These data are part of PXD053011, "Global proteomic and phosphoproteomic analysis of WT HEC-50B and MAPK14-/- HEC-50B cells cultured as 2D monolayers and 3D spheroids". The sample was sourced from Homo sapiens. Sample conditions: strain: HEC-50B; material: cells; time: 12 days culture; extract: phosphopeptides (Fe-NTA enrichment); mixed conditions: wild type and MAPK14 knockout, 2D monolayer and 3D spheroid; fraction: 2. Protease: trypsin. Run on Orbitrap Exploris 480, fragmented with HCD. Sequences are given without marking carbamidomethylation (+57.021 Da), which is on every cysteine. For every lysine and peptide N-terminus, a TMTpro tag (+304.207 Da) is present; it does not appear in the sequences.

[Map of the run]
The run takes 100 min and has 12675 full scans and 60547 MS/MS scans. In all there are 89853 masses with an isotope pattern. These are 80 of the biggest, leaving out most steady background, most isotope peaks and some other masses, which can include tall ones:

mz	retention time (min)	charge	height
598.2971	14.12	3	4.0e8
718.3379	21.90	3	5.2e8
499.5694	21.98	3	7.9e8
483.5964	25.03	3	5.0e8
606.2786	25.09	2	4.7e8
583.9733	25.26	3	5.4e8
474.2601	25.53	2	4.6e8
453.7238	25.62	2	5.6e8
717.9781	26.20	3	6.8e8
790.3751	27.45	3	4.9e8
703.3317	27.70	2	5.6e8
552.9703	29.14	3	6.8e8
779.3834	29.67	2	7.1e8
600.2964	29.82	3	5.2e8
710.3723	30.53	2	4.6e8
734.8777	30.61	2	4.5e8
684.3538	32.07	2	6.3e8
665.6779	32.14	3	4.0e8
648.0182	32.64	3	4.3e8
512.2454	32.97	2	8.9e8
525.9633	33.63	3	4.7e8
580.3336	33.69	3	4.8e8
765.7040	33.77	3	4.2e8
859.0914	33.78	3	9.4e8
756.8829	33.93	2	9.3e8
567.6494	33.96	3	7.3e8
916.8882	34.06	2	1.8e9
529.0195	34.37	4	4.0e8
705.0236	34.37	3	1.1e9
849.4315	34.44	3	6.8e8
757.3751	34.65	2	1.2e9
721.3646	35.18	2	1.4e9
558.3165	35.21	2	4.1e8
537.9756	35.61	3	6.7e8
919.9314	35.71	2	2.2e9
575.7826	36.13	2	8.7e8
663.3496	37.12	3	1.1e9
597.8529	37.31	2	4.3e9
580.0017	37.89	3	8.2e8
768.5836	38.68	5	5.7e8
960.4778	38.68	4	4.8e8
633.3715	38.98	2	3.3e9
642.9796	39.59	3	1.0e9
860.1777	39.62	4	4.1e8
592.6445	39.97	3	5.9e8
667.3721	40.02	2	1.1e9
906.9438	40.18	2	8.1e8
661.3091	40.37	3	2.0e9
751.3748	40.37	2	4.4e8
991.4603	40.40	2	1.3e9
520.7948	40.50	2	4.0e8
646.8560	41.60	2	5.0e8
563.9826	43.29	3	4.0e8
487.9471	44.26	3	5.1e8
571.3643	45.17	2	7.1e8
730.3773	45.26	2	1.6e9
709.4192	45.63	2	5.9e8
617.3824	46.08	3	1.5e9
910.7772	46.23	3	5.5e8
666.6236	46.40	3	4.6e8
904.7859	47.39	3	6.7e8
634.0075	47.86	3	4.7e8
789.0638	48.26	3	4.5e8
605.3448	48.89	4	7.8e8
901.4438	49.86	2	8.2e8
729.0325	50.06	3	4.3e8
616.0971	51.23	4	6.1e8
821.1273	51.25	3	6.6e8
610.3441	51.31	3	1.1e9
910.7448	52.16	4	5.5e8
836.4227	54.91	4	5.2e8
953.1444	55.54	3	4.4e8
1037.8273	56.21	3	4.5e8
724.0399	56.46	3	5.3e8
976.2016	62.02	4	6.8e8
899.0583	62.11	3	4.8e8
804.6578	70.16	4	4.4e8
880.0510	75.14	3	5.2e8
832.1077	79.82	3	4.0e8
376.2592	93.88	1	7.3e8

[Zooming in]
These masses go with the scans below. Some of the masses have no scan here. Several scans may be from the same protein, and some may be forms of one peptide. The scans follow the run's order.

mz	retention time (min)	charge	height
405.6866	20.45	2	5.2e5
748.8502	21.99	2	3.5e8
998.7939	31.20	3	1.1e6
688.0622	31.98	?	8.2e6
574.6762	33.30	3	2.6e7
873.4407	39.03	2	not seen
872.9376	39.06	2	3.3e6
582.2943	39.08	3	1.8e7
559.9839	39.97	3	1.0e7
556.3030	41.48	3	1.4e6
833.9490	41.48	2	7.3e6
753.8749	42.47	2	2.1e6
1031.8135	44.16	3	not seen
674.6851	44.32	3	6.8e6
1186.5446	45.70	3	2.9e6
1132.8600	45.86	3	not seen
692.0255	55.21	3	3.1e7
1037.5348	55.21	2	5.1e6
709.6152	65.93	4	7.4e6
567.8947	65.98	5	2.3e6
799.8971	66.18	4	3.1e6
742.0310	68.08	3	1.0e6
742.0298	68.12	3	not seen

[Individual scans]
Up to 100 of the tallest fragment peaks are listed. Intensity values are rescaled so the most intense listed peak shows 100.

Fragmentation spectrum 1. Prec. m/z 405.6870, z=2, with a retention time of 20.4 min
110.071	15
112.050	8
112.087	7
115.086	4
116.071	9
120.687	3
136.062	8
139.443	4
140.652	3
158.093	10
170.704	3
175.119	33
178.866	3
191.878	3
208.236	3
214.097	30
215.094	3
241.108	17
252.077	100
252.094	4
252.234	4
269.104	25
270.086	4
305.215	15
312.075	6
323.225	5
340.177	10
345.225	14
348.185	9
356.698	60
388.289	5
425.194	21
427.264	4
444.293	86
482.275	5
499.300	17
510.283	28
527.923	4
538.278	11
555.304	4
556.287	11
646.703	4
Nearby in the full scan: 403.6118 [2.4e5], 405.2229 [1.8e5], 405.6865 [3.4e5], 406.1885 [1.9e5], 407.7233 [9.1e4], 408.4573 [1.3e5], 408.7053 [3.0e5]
Plausible peptides: no confident match

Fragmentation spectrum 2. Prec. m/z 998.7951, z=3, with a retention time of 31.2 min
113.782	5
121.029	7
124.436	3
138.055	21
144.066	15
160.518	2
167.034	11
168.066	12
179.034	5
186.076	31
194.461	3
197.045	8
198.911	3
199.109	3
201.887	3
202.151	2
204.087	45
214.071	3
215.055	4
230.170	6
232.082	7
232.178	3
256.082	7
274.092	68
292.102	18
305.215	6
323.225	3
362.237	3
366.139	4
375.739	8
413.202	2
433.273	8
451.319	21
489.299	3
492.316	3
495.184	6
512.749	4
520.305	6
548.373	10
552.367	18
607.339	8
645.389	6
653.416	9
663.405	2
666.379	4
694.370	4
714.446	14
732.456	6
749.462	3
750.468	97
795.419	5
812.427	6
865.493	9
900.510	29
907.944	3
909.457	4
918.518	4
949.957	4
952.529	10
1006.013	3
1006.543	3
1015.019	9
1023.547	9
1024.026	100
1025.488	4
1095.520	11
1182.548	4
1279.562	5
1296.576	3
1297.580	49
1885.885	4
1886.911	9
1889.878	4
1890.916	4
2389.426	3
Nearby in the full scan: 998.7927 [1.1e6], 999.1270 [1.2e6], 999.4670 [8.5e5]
Plausible peptides:
  GASSSTNDASDPTTK with O-linked sugar of composition HexNAc1Hex1NeuAc2 (+947.323 Da) (unlocalised) (90%)
Source protein: Carboxypeptidase D (CPD, O75976)
Peaks accounted for:
138.055	HexNAc fragment
144.066	HexNAc fragment
168.066	HexNAc-2H2O
186.076	HexNAc-H2O
199.109	internal PT
204.087	HexNAc
274.092	NeuAc-H2O
292.102	NeuAc
305.215	intact tag
362.237	b1
366.139	HexHexNAc
375.739	y4++
433.273	b2
451.319	y1
492.316	a3
520.305	b3
552.367	y2
607.339	b4
653.416	y3
694.370	b5
732.456	y4-H2O
750.468	y4
795.419	b6
865.493	y5
909.457	b7
952.529	y6
1006.543	y7-NH3
1024.026	Y0++
1095.520	b9
1182.548	b10
1279.562	b11-H2O
1297.580	b11

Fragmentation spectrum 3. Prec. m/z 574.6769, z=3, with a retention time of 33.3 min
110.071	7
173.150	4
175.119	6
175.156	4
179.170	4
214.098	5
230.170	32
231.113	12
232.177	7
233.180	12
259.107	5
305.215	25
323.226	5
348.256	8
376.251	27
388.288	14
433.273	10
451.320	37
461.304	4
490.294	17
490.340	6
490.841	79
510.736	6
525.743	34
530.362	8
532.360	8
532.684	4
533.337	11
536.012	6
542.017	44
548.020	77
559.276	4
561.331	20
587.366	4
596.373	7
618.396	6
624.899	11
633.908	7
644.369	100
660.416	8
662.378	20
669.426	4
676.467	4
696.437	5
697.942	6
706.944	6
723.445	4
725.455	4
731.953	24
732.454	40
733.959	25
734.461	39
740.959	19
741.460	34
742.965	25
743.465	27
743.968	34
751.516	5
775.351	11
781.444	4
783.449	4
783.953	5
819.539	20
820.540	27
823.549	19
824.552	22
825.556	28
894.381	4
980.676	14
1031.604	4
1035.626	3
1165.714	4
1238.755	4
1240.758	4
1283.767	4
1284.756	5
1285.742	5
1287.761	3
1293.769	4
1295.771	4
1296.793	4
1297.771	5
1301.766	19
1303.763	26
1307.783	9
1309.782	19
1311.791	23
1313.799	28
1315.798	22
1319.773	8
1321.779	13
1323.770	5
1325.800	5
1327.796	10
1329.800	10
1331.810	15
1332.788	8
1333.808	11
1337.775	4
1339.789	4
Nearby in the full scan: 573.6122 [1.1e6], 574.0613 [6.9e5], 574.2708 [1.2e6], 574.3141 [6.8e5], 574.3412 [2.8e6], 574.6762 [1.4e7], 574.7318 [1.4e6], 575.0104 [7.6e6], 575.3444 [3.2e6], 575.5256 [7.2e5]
Plausible peptides:
  AGGAT(+79.97)PKK (99%)
Source protein: Histone H1.2 (H1-2, P16403)
Peaks accounted for:
305.215	intact tag
348.256	a1
376.251	b1
433.273	b2
451.320	y1
490.294	b3
490.841	y3++
532.360	y4-H3PO4++
533.337	a4
542.017	p-H3PO4+++
561.331	b4
587.366	b7-H3PO4++
624.899	y7-H3PO4++
644.369	b5-H3PO4
980.676	y3

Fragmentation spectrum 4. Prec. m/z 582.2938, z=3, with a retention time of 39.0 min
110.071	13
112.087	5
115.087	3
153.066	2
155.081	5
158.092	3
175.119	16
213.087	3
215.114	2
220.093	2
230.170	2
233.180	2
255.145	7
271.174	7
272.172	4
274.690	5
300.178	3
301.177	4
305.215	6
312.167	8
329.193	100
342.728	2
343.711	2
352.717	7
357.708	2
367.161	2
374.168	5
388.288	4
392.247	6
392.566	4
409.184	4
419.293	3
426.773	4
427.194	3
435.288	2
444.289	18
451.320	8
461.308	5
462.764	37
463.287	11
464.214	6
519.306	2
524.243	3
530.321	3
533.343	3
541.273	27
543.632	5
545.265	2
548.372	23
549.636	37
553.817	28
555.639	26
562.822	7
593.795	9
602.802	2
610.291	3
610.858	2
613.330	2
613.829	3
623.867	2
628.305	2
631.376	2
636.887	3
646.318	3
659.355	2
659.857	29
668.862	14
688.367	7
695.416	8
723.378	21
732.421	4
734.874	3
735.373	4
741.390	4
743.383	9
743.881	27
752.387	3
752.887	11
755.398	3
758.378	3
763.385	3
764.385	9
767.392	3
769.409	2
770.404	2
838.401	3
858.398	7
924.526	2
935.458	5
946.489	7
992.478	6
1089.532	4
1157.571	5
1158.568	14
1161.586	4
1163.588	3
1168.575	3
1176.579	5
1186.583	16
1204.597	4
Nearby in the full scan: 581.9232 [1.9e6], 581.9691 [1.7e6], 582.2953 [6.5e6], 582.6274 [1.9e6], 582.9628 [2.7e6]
Plausible peptides:
  RPPGPDLS(+79.97)PDGPR (99%)
Source protein: Fibroblast growth factor receptor 4 (FGFR4, P22455)
Peaks accounted for:
112.087	imm(R-NH3)
155.081	internal PG
158.092	y1-NH3
175.119	y1
213.087	internal PD
255.145	y2-NH3
271.174	b2-NH3++
272.172	y2
305.215	intact tag
312.167	y3-NH3
329.193	y3
367.161	internal PGPD
427.194	y4-NH3
462.764	b6++
464.214	internal PPGPD
519.306	b7++
524.243	y5-NH3
541.273	y5
545.265	y11-H3PO4++
549.636	p-H3PO4+++
553.817	b8-H3PO4++
593.795	b8-H2O++
602.802	b8++
610.291	y6-H3PO4
659.857	b10-H3PO4++
688.367	b11-H3PO4++
695.416	b4-NH3
723.378	y7-H3PO4
838.401	y8-H3PO4
924.526	b6
935.458	y9-H3PO4
992.478	y10-H3PO4
1089.532	y11-H3PO4
1186.583	b8-H2O
1204.597	b8

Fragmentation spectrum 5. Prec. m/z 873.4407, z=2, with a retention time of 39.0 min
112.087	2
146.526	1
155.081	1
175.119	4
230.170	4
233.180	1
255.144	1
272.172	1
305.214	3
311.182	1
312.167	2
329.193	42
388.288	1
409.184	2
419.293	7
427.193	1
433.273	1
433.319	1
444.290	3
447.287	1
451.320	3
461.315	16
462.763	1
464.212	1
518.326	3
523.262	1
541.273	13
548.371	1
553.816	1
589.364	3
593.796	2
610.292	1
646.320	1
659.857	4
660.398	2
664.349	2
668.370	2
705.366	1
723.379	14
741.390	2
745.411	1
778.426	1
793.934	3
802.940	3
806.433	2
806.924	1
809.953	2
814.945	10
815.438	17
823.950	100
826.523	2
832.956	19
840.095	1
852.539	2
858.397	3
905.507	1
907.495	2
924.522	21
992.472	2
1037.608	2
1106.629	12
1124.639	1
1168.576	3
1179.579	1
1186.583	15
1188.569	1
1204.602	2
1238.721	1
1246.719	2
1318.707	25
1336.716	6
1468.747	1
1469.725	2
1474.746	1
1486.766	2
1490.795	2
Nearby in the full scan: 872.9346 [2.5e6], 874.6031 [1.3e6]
Plausible peptides:
  RPPGPDLS(+79.97)PDGPR with an M+1 precursor (99%)
Source protein: Fibroblast growth factor receptor 4 (FGFR4, P22455)
Peaks accounted for:
112.087	imm(R-NH3)
155.081	internal PG
175.119	y1
255.144	y2-NH3
272.172	y2
305.214	intact tag
311.182	y3-H2O
312.167	y3-NH3
329.193	y3
427.193	y4-NH3
433.319	a1
461.315	b1
462.763	b6++
464.212	internal PPGPD
523.262	y5-H2O
541.273	y5
553.816	b8-H3PO4++
593.796	b8-H2O++
610.292	y6-H3PO4
659.857	b10-H3PO4++
723.379	y7-H3PO4
823.950	p-H3PO4++
907.495	b6-NH3
924.522	b6
992.472	y10-H3PO4
1037.608	b7
1106.629	b8-H3PO4
1186.583	b8-H2O
1204.602	b8
1318.707	b10-H3PO4

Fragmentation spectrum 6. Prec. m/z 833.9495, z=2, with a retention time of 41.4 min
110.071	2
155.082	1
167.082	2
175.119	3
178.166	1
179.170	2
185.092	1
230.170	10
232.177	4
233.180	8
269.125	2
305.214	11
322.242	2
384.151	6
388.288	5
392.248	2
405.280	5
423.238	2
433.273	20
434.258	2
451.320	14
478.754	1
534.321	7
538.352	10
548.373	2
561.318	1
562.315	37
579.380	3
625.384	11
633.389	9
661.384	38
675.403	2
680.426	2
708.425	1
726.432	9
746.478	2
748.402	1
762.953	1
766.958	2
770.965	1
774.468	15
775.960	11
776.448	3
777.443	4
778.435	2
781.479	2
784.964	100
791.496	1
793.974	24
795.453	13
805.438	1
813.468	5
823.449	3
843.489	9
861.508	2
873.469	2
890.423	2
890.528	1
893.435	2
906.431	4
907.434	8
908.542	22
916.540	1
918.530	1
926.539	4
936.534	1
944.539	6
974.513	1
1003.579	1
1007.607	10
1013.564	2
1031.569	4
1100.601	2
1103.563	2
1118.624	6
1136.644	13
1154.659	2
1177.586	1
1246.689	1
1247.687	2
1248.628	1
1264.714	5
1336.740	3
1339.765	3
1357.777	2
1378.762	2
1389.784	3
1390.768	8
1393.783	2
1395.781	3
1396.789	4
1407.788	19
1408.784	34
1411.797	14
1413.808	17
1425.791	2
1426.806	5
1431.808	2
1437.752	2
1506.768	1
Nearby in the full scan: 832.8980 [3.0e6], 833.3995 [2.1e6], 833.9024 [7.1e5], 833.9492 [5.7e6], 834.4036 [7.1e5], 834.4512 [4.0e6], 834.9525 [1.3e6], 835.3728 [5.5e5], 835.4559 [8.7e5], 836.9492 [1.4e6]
Plausible peptides:
  QEVIS(+79.97)TSSK (90%)
  QEVIST(+79.97)SSK (5%)
The site of the modification is ambiguous.
Source protein: Small ribosomal subunit protein RACK1 (RACK1, P63244)
Fragments explained for the first candidate:
305.214	intact tag
405.280	a1
433.273	b1
451.320	y1
534.321	a2
538.352	y2
562.315	b2
625.384	y3
633.389	a3
661.384	b3
708.425	y4-H2O
726.432	y4
746.478	a4
774.468	b4
784.964	p-H3PO4++
795.453	y5-H3PO4
843.489	b5-H3PO4
893.435	y5
908.542	y6-H3PO4
944.539	b6-H3PO4
1007.607	y7-H3PO4
1031.569	b7-H3PO4
1136.644	y8-H3PO4

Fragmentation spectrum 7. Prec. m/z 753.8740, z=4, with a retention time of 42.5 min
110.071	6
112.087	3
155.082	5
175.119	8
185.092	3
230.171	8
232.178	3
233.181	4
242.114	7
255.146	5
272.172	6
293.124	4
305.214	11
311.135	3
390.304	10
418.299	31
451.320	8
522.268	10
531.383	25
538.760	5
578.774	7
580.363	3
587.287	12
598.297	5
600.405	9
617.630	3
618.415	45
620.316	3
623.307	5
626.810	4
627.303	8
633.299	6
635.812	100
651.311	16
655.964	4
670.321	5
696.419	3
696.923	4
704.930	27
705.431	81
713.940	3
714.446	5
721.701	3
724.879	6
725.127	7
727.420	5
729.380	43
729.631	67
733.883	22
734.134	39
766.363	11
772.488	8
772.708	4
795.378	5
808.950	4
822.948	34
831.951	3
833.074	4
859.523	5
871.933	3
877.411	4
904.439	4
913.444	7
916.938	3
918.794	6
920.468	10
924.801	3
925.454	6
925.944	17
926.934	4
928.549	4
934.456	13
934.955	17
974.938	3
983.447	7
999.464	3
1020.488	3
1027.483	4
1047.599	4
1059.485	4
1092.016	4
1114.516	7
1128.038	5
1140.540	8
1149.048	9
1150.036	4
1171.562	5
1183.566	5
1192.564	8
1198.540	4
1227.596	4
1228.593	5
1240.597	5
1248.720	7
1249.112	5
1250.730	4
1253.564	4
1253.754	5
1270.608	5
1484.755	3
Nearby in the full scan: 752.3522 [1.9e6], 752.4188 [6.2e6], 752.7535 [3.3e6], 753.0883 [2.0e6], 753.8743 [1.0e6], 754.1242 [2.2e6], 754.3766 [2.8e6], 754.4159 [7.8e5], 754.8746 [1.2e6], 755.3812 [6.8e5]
Plausible peptides:
  IISPGSSTPSSTRS(+79.97)PPPGRDESYPR (98%)
Source protein: Regulation of nuclear pre-mRNA domain-containing protein 2 (RPRD2, Q5VT52)
Peaks accounted for:
112.087	imm(R-NH3)
155.082	internal PG
175.119	y1
185.092	internal SP
242.114	internal SPG
255.146	y2-NH3
272.172	y2
305.214	intact tag
390.304	a1
418.299	b1
522.268	y4
531.383	b2
538.760	y9++
578.774	y10-NH3++
587.287	y10++
600.405	b3-H2O
618.415	b3
620.316	internal PPPGRD
626.810	y11-H2O++
627.303	y11-NH3++
633.299	y5-H2O
635.812	y11++
651.311	y5
655.964	y17+++
670.321	y12-H3PO4++
729.380	p-H3PO4++++
729.631	p-H3PO4++++ 13C
772.488	b5
822.948	b14-H3PO4++
859.523	b6
871.933	b14++
920.468	b15++
928.549	b7-H2O
934.456	y17-H3PO4++
934.955	y17-H3PO4++ 13C
974.938	y17-NH3++
983.447	y17++
1047.599	b8
1059.485	y9-NH3
1149.048	y22-H3PO4++
1192.564	y23-H3PO4++
1249.112	y24-H3PO4++
1270.608	y11

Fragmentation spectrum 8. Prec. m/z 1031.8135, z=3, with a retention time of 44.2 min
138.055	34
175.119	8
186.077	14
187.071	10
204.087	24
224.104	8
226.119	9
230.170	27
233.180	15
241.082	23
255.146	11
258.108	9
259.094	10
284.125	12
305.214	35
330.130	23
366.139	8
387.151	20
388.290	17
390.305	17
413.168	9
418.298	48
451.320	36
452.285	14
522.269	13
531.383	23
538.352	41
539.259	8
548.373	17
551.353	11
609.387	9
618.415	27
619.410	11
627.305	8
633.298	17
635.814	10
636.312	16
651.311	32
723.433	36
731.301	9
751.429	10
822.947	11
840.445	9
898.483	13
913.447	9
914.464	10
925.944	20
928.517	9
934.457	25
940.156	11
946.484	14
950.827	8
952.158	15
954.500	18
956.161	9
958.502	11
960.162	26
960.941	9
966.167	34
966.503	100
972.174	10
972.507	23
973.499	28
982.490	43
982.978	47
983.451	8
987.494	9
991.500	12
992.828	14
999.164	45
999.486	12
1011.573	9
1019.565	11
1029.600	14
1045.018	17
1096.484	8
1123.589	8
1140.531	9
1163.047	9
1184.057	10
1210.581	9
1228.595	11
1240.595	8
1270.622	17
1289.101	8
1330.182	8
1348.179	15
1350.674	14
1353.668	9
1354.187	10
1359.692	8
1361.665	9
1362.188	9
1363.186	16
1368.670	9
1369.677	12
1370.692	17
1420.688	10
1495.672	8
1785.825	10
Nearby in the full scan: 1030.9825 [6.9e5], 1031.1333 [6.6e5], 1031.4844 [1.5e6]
Plausible peptides:
  IISPGSST(+79.97)PSSTRS(+79.97)PPPGRDESYPR with an M+1 precursor (35%)
  IISPGS(+79.97)STPSSTRS(+79.97)PPPGRDESYPR with an M+1 precursor (30%)
  IISPGSS(+79.97)TPSSTRS(+79.97)PPPGRDESYPR with an M+1 precursor (10%)
The site of the modification is ambiguous.
Source protein: Regulation of nuclear pre-mRNA domain-containing protein 2 (RPRD2, Q5VT52), if the peptide is right
Fragments explained for the first candidate:
175.119	y1
255.146	y2-NH3
305.214	intact tag
390.305	a1
418.298	b1
522.269	y4
531.383	b2
618.415	b3
627.305	y11-NH3++
633.298	y5-H2O
635.814	y11++
636.312	y11++ 13C
651.311	y5
934.457	y17-H3PO4++
983.451	y17++
1029.600	b8-H3PO4
1270.622	y11
1289.101	y24-H3PO4++

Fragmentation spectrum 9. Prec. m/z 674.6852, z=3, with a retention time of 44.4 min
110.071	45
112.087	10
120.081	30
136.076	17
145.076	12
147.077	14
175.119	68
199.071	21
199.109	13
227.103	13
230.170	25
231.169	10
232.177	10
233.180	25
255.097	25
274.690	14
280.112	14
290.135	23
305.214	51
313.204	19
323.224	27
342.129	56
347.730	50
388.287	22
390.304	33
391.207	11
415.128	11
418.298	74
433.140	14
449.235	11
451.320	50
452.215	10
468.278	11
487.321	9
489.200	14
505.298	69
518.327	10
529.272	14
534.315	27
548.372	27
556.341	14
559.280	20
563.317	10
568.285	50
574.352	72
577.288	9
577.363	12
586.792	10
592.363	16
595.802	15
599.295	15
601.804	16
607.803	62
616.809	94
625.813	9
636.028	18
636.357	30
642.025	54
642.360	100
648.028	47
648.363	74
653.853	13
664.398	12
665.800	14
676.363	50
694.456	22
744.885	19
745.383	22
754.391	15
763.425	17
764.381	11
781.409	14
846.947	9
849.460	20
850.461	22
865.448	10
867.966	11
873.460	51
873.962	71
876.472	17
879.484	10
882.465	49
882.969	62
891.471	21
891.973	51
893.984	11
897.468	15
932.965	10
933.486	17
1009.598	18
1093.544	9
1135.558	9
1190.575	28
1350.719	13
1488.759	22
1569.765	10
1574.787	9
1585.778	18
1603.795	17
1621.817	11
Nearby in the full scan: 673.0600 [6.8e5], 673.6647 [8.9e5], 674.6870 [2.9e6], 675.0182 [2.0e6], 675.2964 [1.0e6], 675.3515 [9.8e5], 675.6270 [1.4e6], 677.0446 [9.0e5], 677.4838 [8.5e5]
Plausible peptides:
  ISS(+79.97)PEDISDSKR (70%)
  IS(+79.97)SPEDISDSKR (20%)
The site of the modification is ambiguous.
Source protein: Ankyrin repeat and SAM domain-containing protein 4B (ANKS4B, Q8N8V4)
Fragments explained for the first candidate:
112.087	imm(R-NH3)
175.119	y1
305.214	intact tag
347.730	y3++
390.304	a1
418.298	b1
487.321	b2-H2O
505.298	y6++
574.352	b3-H3PO4
642.025	p-H3PO4+++
642.360	p-H3PO4+++ 13C
694.456	y3
879.484	y5-NH3
1009.598	y6
1350.719	y9

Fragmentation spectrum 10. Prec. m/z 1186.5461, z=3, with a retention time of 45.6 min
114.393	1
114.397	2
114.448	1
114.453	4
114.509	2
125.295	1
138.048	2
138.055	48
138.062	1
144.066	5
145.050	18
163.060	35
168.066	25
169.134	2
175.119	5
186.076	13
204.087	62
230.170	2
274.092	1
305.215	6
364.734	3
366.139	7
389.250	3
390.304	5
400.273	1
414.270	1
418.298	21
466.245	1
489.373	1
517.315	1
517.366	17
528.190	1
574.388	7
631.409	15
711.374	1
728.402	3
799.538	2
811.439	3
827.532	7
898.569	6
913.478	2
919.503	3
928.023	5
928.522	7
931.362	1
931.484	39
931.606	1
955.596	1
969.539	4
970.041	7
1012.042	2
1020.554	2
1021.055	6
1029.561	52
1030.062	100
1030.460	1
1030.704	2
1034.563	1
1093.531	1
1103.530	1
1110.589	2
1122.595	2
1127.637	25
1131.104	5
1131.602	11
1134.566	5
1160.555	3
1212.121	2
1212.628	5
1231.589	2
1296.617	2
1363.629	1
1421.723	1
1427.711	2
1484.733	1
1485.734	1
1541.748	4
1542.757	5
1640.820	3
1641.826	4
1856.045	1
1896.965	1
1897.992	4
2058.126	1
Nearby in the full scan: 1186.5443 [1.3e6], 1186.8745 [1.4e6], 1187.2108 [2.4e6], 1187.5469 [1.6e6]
Plausible peptides:
  LVGGPVAGGDPN(+1702.58)QTIR (90%)
Source protein: Laminin subunit alpha-5 (LAMA5, O15230)
Peaks accounted for:
138.055	HexNAc fragment
144.066	HexNAc fragment
168.066	HexNAc-2H2O
175.119	y1
186.076	HexNAc-H2O
204.087	HexNAc
305.215	intact tag
366.139	HexHexNAc
389.250	y3
390.304	a1
418.298	b1
489.373	a2
517.366	b2
528.190	Hex2HexNAc
574.388	b3
631.409	b4
711.374	y6-NH3
728.402	y6
799.538	a6
827.532	b6
898.569	b7
928.023	Y0++
928.522	Y0++ 13C
955.596	b8
1029.561	Y1++
1030.062	Y1++ 13C
1127.637	b10
1131.104	Y2++
1131.602	Y2++ 13C
1212.121	Y3++
1212.628	Y3++ 13C
2058.126	Y1

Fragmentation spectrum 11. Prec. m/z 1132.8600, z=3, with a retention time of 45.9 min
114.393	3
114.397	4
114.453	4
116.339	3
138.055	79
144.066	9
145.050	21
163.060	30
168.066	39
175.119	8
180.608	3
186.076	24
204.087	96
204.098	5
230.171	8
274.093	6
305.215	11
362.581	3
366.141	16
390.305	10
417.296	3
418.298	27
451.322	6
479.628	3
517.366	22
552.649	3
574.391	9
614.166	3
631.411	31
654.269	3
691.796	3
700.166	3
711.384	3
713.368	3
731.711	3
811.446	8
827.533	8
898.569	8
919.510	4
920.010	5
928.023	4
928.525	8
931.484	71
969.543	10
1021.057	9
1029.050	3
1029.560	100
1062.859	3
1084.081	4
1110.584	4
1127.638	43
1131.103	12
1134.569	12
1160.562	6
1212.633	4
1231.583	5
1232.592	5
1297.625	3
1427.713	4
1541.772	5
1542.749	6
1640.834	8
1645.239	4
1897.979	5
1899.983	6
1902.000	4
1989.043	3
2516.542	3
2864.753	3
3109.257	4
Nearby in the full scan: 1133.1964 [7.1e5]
Plausible peptides:
  LVGGPVAGGDPN(+1540.53)QTIR with an M+1 precursor (90%)
Source protein: Laminin subunit alpha-5 (LAMA5, O15230)
Peaks accounted for:
138.055	HexNAc fragment
144.066	HexNAc fragment
168.066	HexNAc-2H2O
175.119	y1
186.076	HexNAc-H2O
204.087	HexNAc
305.215	intact tag
366.141	HexHexNAc
390.305	a1
418.298	b1
517.366	b2
574.391	b3
631.411	b4
711.384	y6-NH3
827.533	b6
898.569	b7
928.023	Y0++
928.525	Y0++ 13C
1029.560	Y1++
1127.638	b10
1131.103	Y2++

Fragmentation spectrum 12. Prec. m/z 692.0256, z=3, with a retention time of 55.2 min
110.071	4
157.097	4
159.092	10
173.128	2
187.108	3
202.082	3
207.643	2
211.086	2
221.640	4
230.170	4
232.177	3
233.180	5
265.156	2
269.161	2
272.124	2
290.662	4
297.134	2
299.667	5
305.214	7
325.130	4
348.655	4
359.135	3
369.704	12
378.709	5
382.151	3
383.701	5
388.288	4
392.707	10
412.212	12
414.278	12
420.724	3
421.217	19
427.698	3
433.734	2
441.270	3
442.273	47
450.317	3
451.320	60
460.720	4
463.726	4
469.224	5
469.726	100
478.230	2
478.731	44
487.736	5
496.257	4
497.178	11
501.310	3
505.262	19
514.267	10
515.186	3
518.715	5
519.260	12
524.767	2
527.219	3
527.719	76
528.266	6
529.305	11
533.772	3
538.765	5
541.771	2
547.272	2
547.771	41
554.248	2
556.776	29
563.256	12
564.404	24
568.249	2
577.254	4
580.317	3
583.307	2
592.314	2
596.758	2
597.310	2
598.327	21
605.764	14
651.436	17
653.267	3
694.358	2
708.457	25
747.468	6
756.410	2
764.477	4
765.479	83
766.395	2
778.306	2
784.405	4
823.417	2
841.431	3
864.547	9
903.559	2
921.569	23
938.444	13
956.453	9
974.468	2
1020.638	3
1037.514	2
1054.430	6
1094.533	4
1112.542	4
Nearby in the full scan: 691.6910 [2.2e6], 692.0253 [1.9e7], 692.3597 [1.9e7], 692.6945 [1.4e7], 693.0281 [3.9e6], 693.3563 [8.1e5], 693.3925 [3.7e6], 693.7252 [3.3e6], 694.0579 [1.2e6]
Plausible peptides:
  HSS(+79.97)WGDVGVGGSLK (98%)
Source protein: Starch-binding domain-containing protein 1 (STBD1, O95210)
Peaks accounted for:
110.071	imm(H)
157.097	internal VG
159.092	imm(W)
202.082	internal GGS
221.640	b1++
265.156	b2++
272.124	internal GDV
299.667	b3-H3PO4++
305.214	intact tag
348.655	b3++
359.135	internal WGD
392.707	b4-H3PO4++
414.278	a1
421.217	b5-H3PO4++
442.273	b1
451.320	y1
478.731	b6-H3PO4++
501.310	a2
518.715	b6-H2O++
527.719	b6++
528.266	b7-H3PO4++
529.305	b2
556.776	b8-H3PO4++
564.404	y2
568.249	b7-H2O++
577.254	b7++
596.758	b8-H2O++
598.327	b3-H3PO4
605.764	b8++
651.436	y3
708.457	y4
747.468	y5-H2O
765.479	y5
784.405	b4-H3PO4
841.431	b5-H3PO4
864.547	y6
903.559	y7-H2O
921.569	y7
956.453	b6-H3PO4
1020.638	y8
1054.430	b6
1112.542	b8-H3PO4

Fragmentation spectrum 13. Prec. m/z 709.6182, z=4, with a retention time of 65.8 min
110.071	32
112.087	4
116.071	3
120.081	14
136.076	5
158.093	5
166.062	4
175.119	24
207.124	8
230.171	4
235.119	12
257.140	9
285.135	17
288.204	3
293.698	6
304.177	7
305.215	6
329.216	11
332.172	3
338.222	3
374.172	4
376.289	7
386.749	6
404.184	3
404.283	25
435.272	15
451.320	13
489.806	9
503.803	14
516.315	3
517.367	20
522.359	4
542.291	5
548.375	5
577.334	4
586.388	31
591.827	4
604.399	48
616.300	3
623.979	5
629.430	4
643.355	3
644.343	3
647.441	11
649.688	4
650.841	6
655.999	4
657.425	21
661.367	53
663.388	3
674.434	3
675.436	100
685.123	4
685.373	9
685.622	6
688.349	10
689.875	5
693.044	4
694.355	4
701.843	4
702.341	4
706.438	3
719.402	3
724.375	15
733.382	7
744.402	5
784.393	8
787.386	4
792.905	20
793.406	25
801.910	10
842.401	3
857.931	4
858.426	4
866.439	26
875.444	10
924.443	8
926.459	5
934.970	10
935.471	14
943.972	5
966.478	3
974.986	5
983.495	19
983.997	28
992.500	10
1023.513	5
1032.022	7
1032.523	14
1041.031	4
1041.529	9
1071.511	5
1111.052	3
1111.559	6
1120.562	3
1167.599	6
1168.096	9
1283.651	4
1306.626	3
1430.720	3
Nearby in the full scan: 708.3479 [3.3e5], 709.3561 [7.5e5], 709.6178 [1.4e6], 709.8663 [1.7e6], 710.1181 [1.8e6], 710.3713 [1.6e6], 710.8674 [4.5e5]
Plausible peptides:
  VLSAPPHFHFGQTNRT(+79.97)PEFLR (95%)
Source protein: Elongation factor 1-gamma (EEF1G, P26641)
Peaks accounted for:
110.071	imm(H)
112.087	imm(R-NH3)
120.081	imm(F)
158.093	y1-NH3
175.119	y1
207.124	internal PH-CO
235.119	internal PH
257.140	internal HF-CO
285.135	internal HF
288.204	y2
305.215	intact tag
332.172	internal PPH
374.172	internal PEF
376.289	a1
404.283	b1
435.272	y3
503.803	b7++
517.367	b2
577.334	b8++
586.388	b3-H2O
604.399	b3
616.300	internal PPHFH
643.355	y5-H2O
644.343	y5-NH3
647.441	a4
650.841	y11-H3PO4++
657.425	b4-H2O
661.367	y5
675.436	b4
685.123	p-H3PO4++++
685.373	p-H3PO4++++ 13C
685.622	p-H3PO4++++ 13C2
719.402	b10++
724.375	y12-H3PO4++
744.402	y6-H3PO4
792.905	y13-H3PO4++
793.406	y13-H3PO4++ 13C
866.439	y14-H3PO4++
934.970	y15-H3PO4++
935.471	y15-H3PO4++ 13C
983.495	y16-H3PO4++
983.997	y16-H3PO4++ 13C
1032.022	y17-H3PO4++
1032.523	y17-H3PO4++ 13C
1111.052	y19-H3PO4++
1111.559	y19-H3PO4++ 13C
1167.599	y20-H3PO4++
1168.096	y20-H3PO4++ 13C

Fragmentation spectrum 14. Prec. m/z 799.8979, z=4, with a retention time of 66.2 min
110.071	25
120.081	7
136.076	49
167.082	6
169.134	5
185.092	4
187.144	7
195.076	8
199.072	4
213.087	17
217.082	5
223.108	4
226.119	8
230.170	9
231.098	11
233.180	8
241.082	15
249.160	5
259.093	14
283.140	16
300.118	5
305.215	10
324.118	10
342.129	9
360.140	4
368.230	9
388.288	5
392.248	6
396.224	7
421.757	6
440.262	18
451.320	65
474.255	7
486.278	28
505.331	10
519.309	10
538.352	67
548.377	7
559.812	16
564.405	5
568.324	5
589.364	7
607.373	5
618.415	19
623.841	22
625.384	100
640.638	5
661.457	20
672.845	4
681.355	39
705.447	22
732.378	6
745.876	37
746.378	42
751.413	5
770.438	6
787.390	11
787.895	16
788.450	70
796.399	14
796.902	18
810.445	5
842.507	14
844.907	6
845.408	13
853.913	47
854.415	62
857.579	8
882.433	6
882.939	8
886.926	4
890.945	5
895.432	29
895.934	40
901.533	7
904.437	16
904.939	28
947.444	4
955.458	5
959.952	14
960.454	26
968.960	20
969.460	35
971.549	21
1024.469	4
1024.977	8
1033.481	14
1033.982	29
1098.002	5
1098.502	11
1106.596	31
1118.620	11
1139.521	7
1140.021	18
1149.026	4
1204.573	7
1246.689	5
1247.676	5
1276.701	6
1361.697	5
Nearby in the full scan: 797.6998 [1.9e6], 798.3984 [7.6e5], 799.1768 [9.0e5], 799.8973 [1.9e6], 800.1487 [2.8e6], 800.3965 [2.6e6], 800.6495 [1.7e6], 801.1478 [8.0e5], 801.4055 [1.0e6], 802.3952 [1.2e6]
Plausible peptides:
  SLLSHEFQDETDTEEETLYSSK (99%)
Source protein: Carboxypeptidase D (CPD, O75976)
Peaks accounted for:
110.071	imm(H)
120.081	imm(F)
136.076	imm(Y)
199.072	internal TD-H2O
213.087	internal ET-H2O
217.082	internal TD
231.098	internal ET
241.082	internal EE-H2O
259.093	internal EE
305.215	intact tag
342.129	internal TEE-H2O
360.140	internal TEE
392.248	b1
421.757	b5++
451.320	y1
486.278	b6++
505.331	b2
538.352	y2
559.812	b7++
607.373	y3-H2O
618.415	b3
623.841	b8++
625.384	y3
672.845	b9-NH3++
681.355	b9++
705.447	b4
745.876	b10++
746.378	b10++ 13C
770.438	y4-H2O
787.390	b11-H2O++
787.895	b11-H2O++ 13C
788.450	y4
796.399	b11++
796.902	b11++ 13C
842.507	b5
844.907	b12-H2O++
845.408	b12-NH3++
853.913	b12++
854.415	b12++ 13C
895.432	b13-H2O++
895.934	b13-H2O++ 13C
901.533	y5
904.437	b13++
904.939	b13++ 13C
959.952	b14-H2O++
960.454	b14-NH3++
968.960	b14++
969.460	b14++ 13C
971.549	b6
1024.469	b15-H2O++
1024.977	b15-H2O++ 13C
1033.481	b15++
1033.982	b15++ 13C
1098.002	b16++
1098.502	b16++ 13C
1118.620	b7
1139.521	b17-H2O++
1140.021	b17-NH3++
1361.697	b9

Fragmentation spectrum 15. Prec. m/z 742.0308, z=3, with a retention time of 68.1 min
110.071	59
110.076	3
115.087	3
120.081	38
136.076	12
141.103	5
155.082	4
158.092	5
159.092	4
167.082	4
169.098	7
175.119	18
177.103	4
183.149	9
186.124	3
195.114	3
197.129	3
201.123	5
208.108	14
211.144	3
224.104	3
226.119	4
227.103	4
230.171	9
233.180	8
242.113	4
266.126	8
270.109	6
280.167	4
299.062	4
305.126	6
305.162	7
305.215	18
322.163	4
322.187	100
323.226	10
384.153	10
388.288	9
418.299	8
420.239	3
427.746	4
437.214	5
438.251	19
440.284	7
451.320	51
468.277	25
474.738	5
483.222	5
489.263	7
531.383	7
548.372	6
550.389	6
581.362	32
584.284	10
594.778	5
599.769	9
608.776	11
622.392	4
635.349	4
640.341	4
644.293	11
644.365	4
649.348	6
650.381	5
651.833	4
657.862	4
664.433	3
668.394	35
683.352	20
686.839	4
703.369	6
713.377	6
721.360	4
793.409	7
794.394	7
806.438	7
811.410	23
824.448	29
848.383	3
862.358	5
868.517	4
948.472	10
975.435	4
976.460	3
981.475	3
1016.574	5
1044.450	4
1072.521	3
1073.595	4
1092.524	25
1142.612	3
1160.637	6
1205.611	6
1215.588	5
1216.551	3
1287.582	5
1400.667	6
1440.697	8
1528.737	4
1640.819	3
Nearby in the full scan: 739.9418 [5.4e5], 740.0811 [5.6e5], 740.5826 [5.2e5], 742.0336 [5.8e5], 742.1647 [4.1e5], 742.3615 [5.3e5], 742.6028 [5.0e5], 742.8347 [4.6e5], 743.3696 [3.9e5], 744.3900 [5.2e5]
Plausible peptides:
  YISSS(+79.97)PLGSHQVFDFR (80%)
  YISS(+79.97)SPLGSHQVFDFR (20%)
The site of the modification is ambiguous.
Source protein: Protein TANC2 (TANC2, Q9HCD6)
Fragments explained for the first candidate:
110.071	imm(H)
120.081	imm(F)
136.076	imm(Y)
158.092	y1-NH3
175.119	y1
183.149	internal PL-CO
201.123	internal IS
211.144	internal PL
266.126	internal HQ
305.162	y2-NH3
305.215	intact tag
322.187	y2
437.214	y3
440.284	a1
468.277	b1
474.738	y7++
581.362	b2
584.284	y4
650.381	b3-H2O
651.833	y11++
668.394	b3
683.352	y5
811.410	y6
824.448	b5-H3PO4
948.472	y7
1092.524	y9
1205.611	y10

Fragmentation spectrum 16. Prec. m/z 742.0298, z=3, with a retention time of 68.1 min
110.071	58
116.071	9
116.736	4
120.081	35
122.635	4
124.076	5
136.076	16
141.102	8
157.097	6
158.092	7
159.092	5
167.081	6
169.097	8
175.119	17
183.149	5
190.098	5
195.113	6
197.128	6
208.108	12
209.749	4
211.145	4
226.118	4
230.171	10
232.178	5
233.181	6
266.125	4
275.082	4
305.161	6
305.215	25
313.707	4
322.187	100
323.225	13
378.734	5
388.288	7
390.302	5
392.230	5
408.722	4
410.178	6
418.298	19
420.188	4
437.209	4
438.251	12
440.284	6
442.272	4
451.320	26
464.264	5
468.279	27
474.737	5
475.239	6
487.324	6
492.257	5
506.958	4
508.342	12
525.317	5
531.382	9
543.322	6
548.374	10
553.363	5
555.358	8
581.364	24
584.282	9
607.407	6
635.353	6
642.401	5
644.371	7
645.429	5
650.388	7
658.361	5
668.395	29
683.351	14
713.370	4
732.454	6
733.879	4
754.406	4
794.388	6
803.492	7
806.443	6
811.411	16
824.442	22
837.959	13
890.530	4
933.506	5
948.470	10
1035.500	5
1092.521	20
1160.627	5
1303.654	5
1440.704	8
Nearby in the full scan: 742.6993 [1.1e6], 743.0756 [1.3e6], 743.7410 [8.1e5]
Plausible peptides:
  YISSS(+79.97)PLGSHQVFDFR (80%)
  YISS(+79.97)SPLGSHQVFDFR (20%)
The site of the modification is ambiguous.
Source protein: Protein TANC2 (TANC2, Q9HCD6)
Fragments explained for the first candidate:
110.071	imm(H)
120.081	imm(F)
136.076	imm(Y)
158.092	y1-NH3
175.119	y1
183.149	internal PL-CO
211.145	internal PL
266.125	internal HQ
305.161	y2-NH3
305.215	intact tag
322.187	y2
410.178	internal GSHQ
420.188	y3-NH3
437.209	y3
440.284	a1
468.279	b1
474.737	y7++
475.239	y7++ 13C
492.257	internal PLGSH
553.363	a2
581.364	b2
584.282	y4
650.388	b3-H2O
668.395	b3
683.351	y5
794.388	y6-NH3
811.411	y6
824.442	b5-H3PO4
948.470	y7
1035.500	y8
1092.521	y9

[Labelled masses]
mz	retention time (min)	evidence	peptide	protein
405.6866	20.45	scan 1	not assigned	-
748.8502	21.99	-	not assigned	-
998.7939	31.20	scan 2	GASSSTNDASDPTTK with O-linked sugar of composition HexNAc1Hex1NeuAc2 (+947.323 Da) (unlocalised)	CPD
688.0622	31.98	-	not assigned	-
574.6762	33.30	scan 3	AGGAT(+79.97)PKK	H1-2
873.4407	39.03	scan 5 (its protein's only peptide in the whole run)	RPPGPDLS(+79.97)PDGPR with an M+1 precursor	FGFR4 (rests on one peptide)
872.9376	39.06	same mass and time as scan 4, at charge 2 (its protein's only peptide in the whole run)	RPPGPDLS(+79.97)PDGPR	FGFR4 (rests on one peptide)
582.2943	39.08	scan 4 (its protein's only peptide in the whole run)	RPPGPDLS(+79.97)PDGPR	FGFR4 (rests on one peptide)
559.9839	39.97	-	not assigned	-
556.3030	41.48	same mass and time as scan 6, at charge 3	QEVIS(+79.97)TSSK (site uncertain)	RACK1
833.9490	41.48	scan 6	QEVIS(+79.97)TSSK (site uncertain)	RACK1
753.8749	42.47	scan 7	IISPGSSTPSSTRS(+79.97)PPPGRDESYPR	RPRD2
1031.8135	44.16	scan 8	IISPGSST(+79.97)PSSTRS(+79.97)PPPGRDESYPR with an M+1 precursor (only a guess)	RPRD2, if the peptide is right
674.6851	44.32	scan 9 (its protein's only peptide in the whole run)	ISS(+79.97)PEDISDSKR (site uncertain)	ANKS4B (rests on one peptide)
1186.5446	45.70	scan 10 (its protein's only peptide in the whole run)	LVGGPVAGGDPN(+1702.58)QTIR	LAMA5 (rests on one peptide)
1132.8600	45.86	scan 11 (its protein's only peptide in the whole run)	LVGGPVAGGDPN(+1540.53)QTIR with an M+1 precursor	LAMA5 (rests on one peptide)
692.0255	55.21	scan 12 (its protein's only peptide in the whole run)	HSS(+79.97)WGDVGVGGSLK	STBD1 (rests on one peptide)
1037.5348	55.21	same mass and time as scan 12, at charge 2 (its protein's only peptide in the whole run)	HSS(+79.97)WGDVGVGGSLK	STBD1 (rests on one peptide)
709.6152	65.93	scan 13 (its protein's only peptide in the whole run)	VLSAPPHFHFGQTNRT(+79.97)PEFLR	EEF1G (rests on one peptide)
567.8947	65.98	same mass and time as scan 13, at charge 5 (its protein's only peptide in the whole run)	VLSAPPHFHFGQTNRT(+79.97)PEFLR	EEF1G (rests on one peptide)
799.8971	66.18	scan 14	SLLSHEFQDETDTEEETLYSSK	CPD
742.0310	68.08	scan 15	YISSS(+79.97)PLGSHQVFDFR (site uncertain)	TANC2
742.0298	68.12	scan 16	YISSS(+79.97)PLGSHQVFDFR (site uncertain)	TANC2

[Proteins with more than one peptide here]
- Scans 2 and 14: 2 peptides of Carboxypeptidase D (CPD, O75976). These scans cover residues 886-900 and 1358-1379 of its 1380 residues.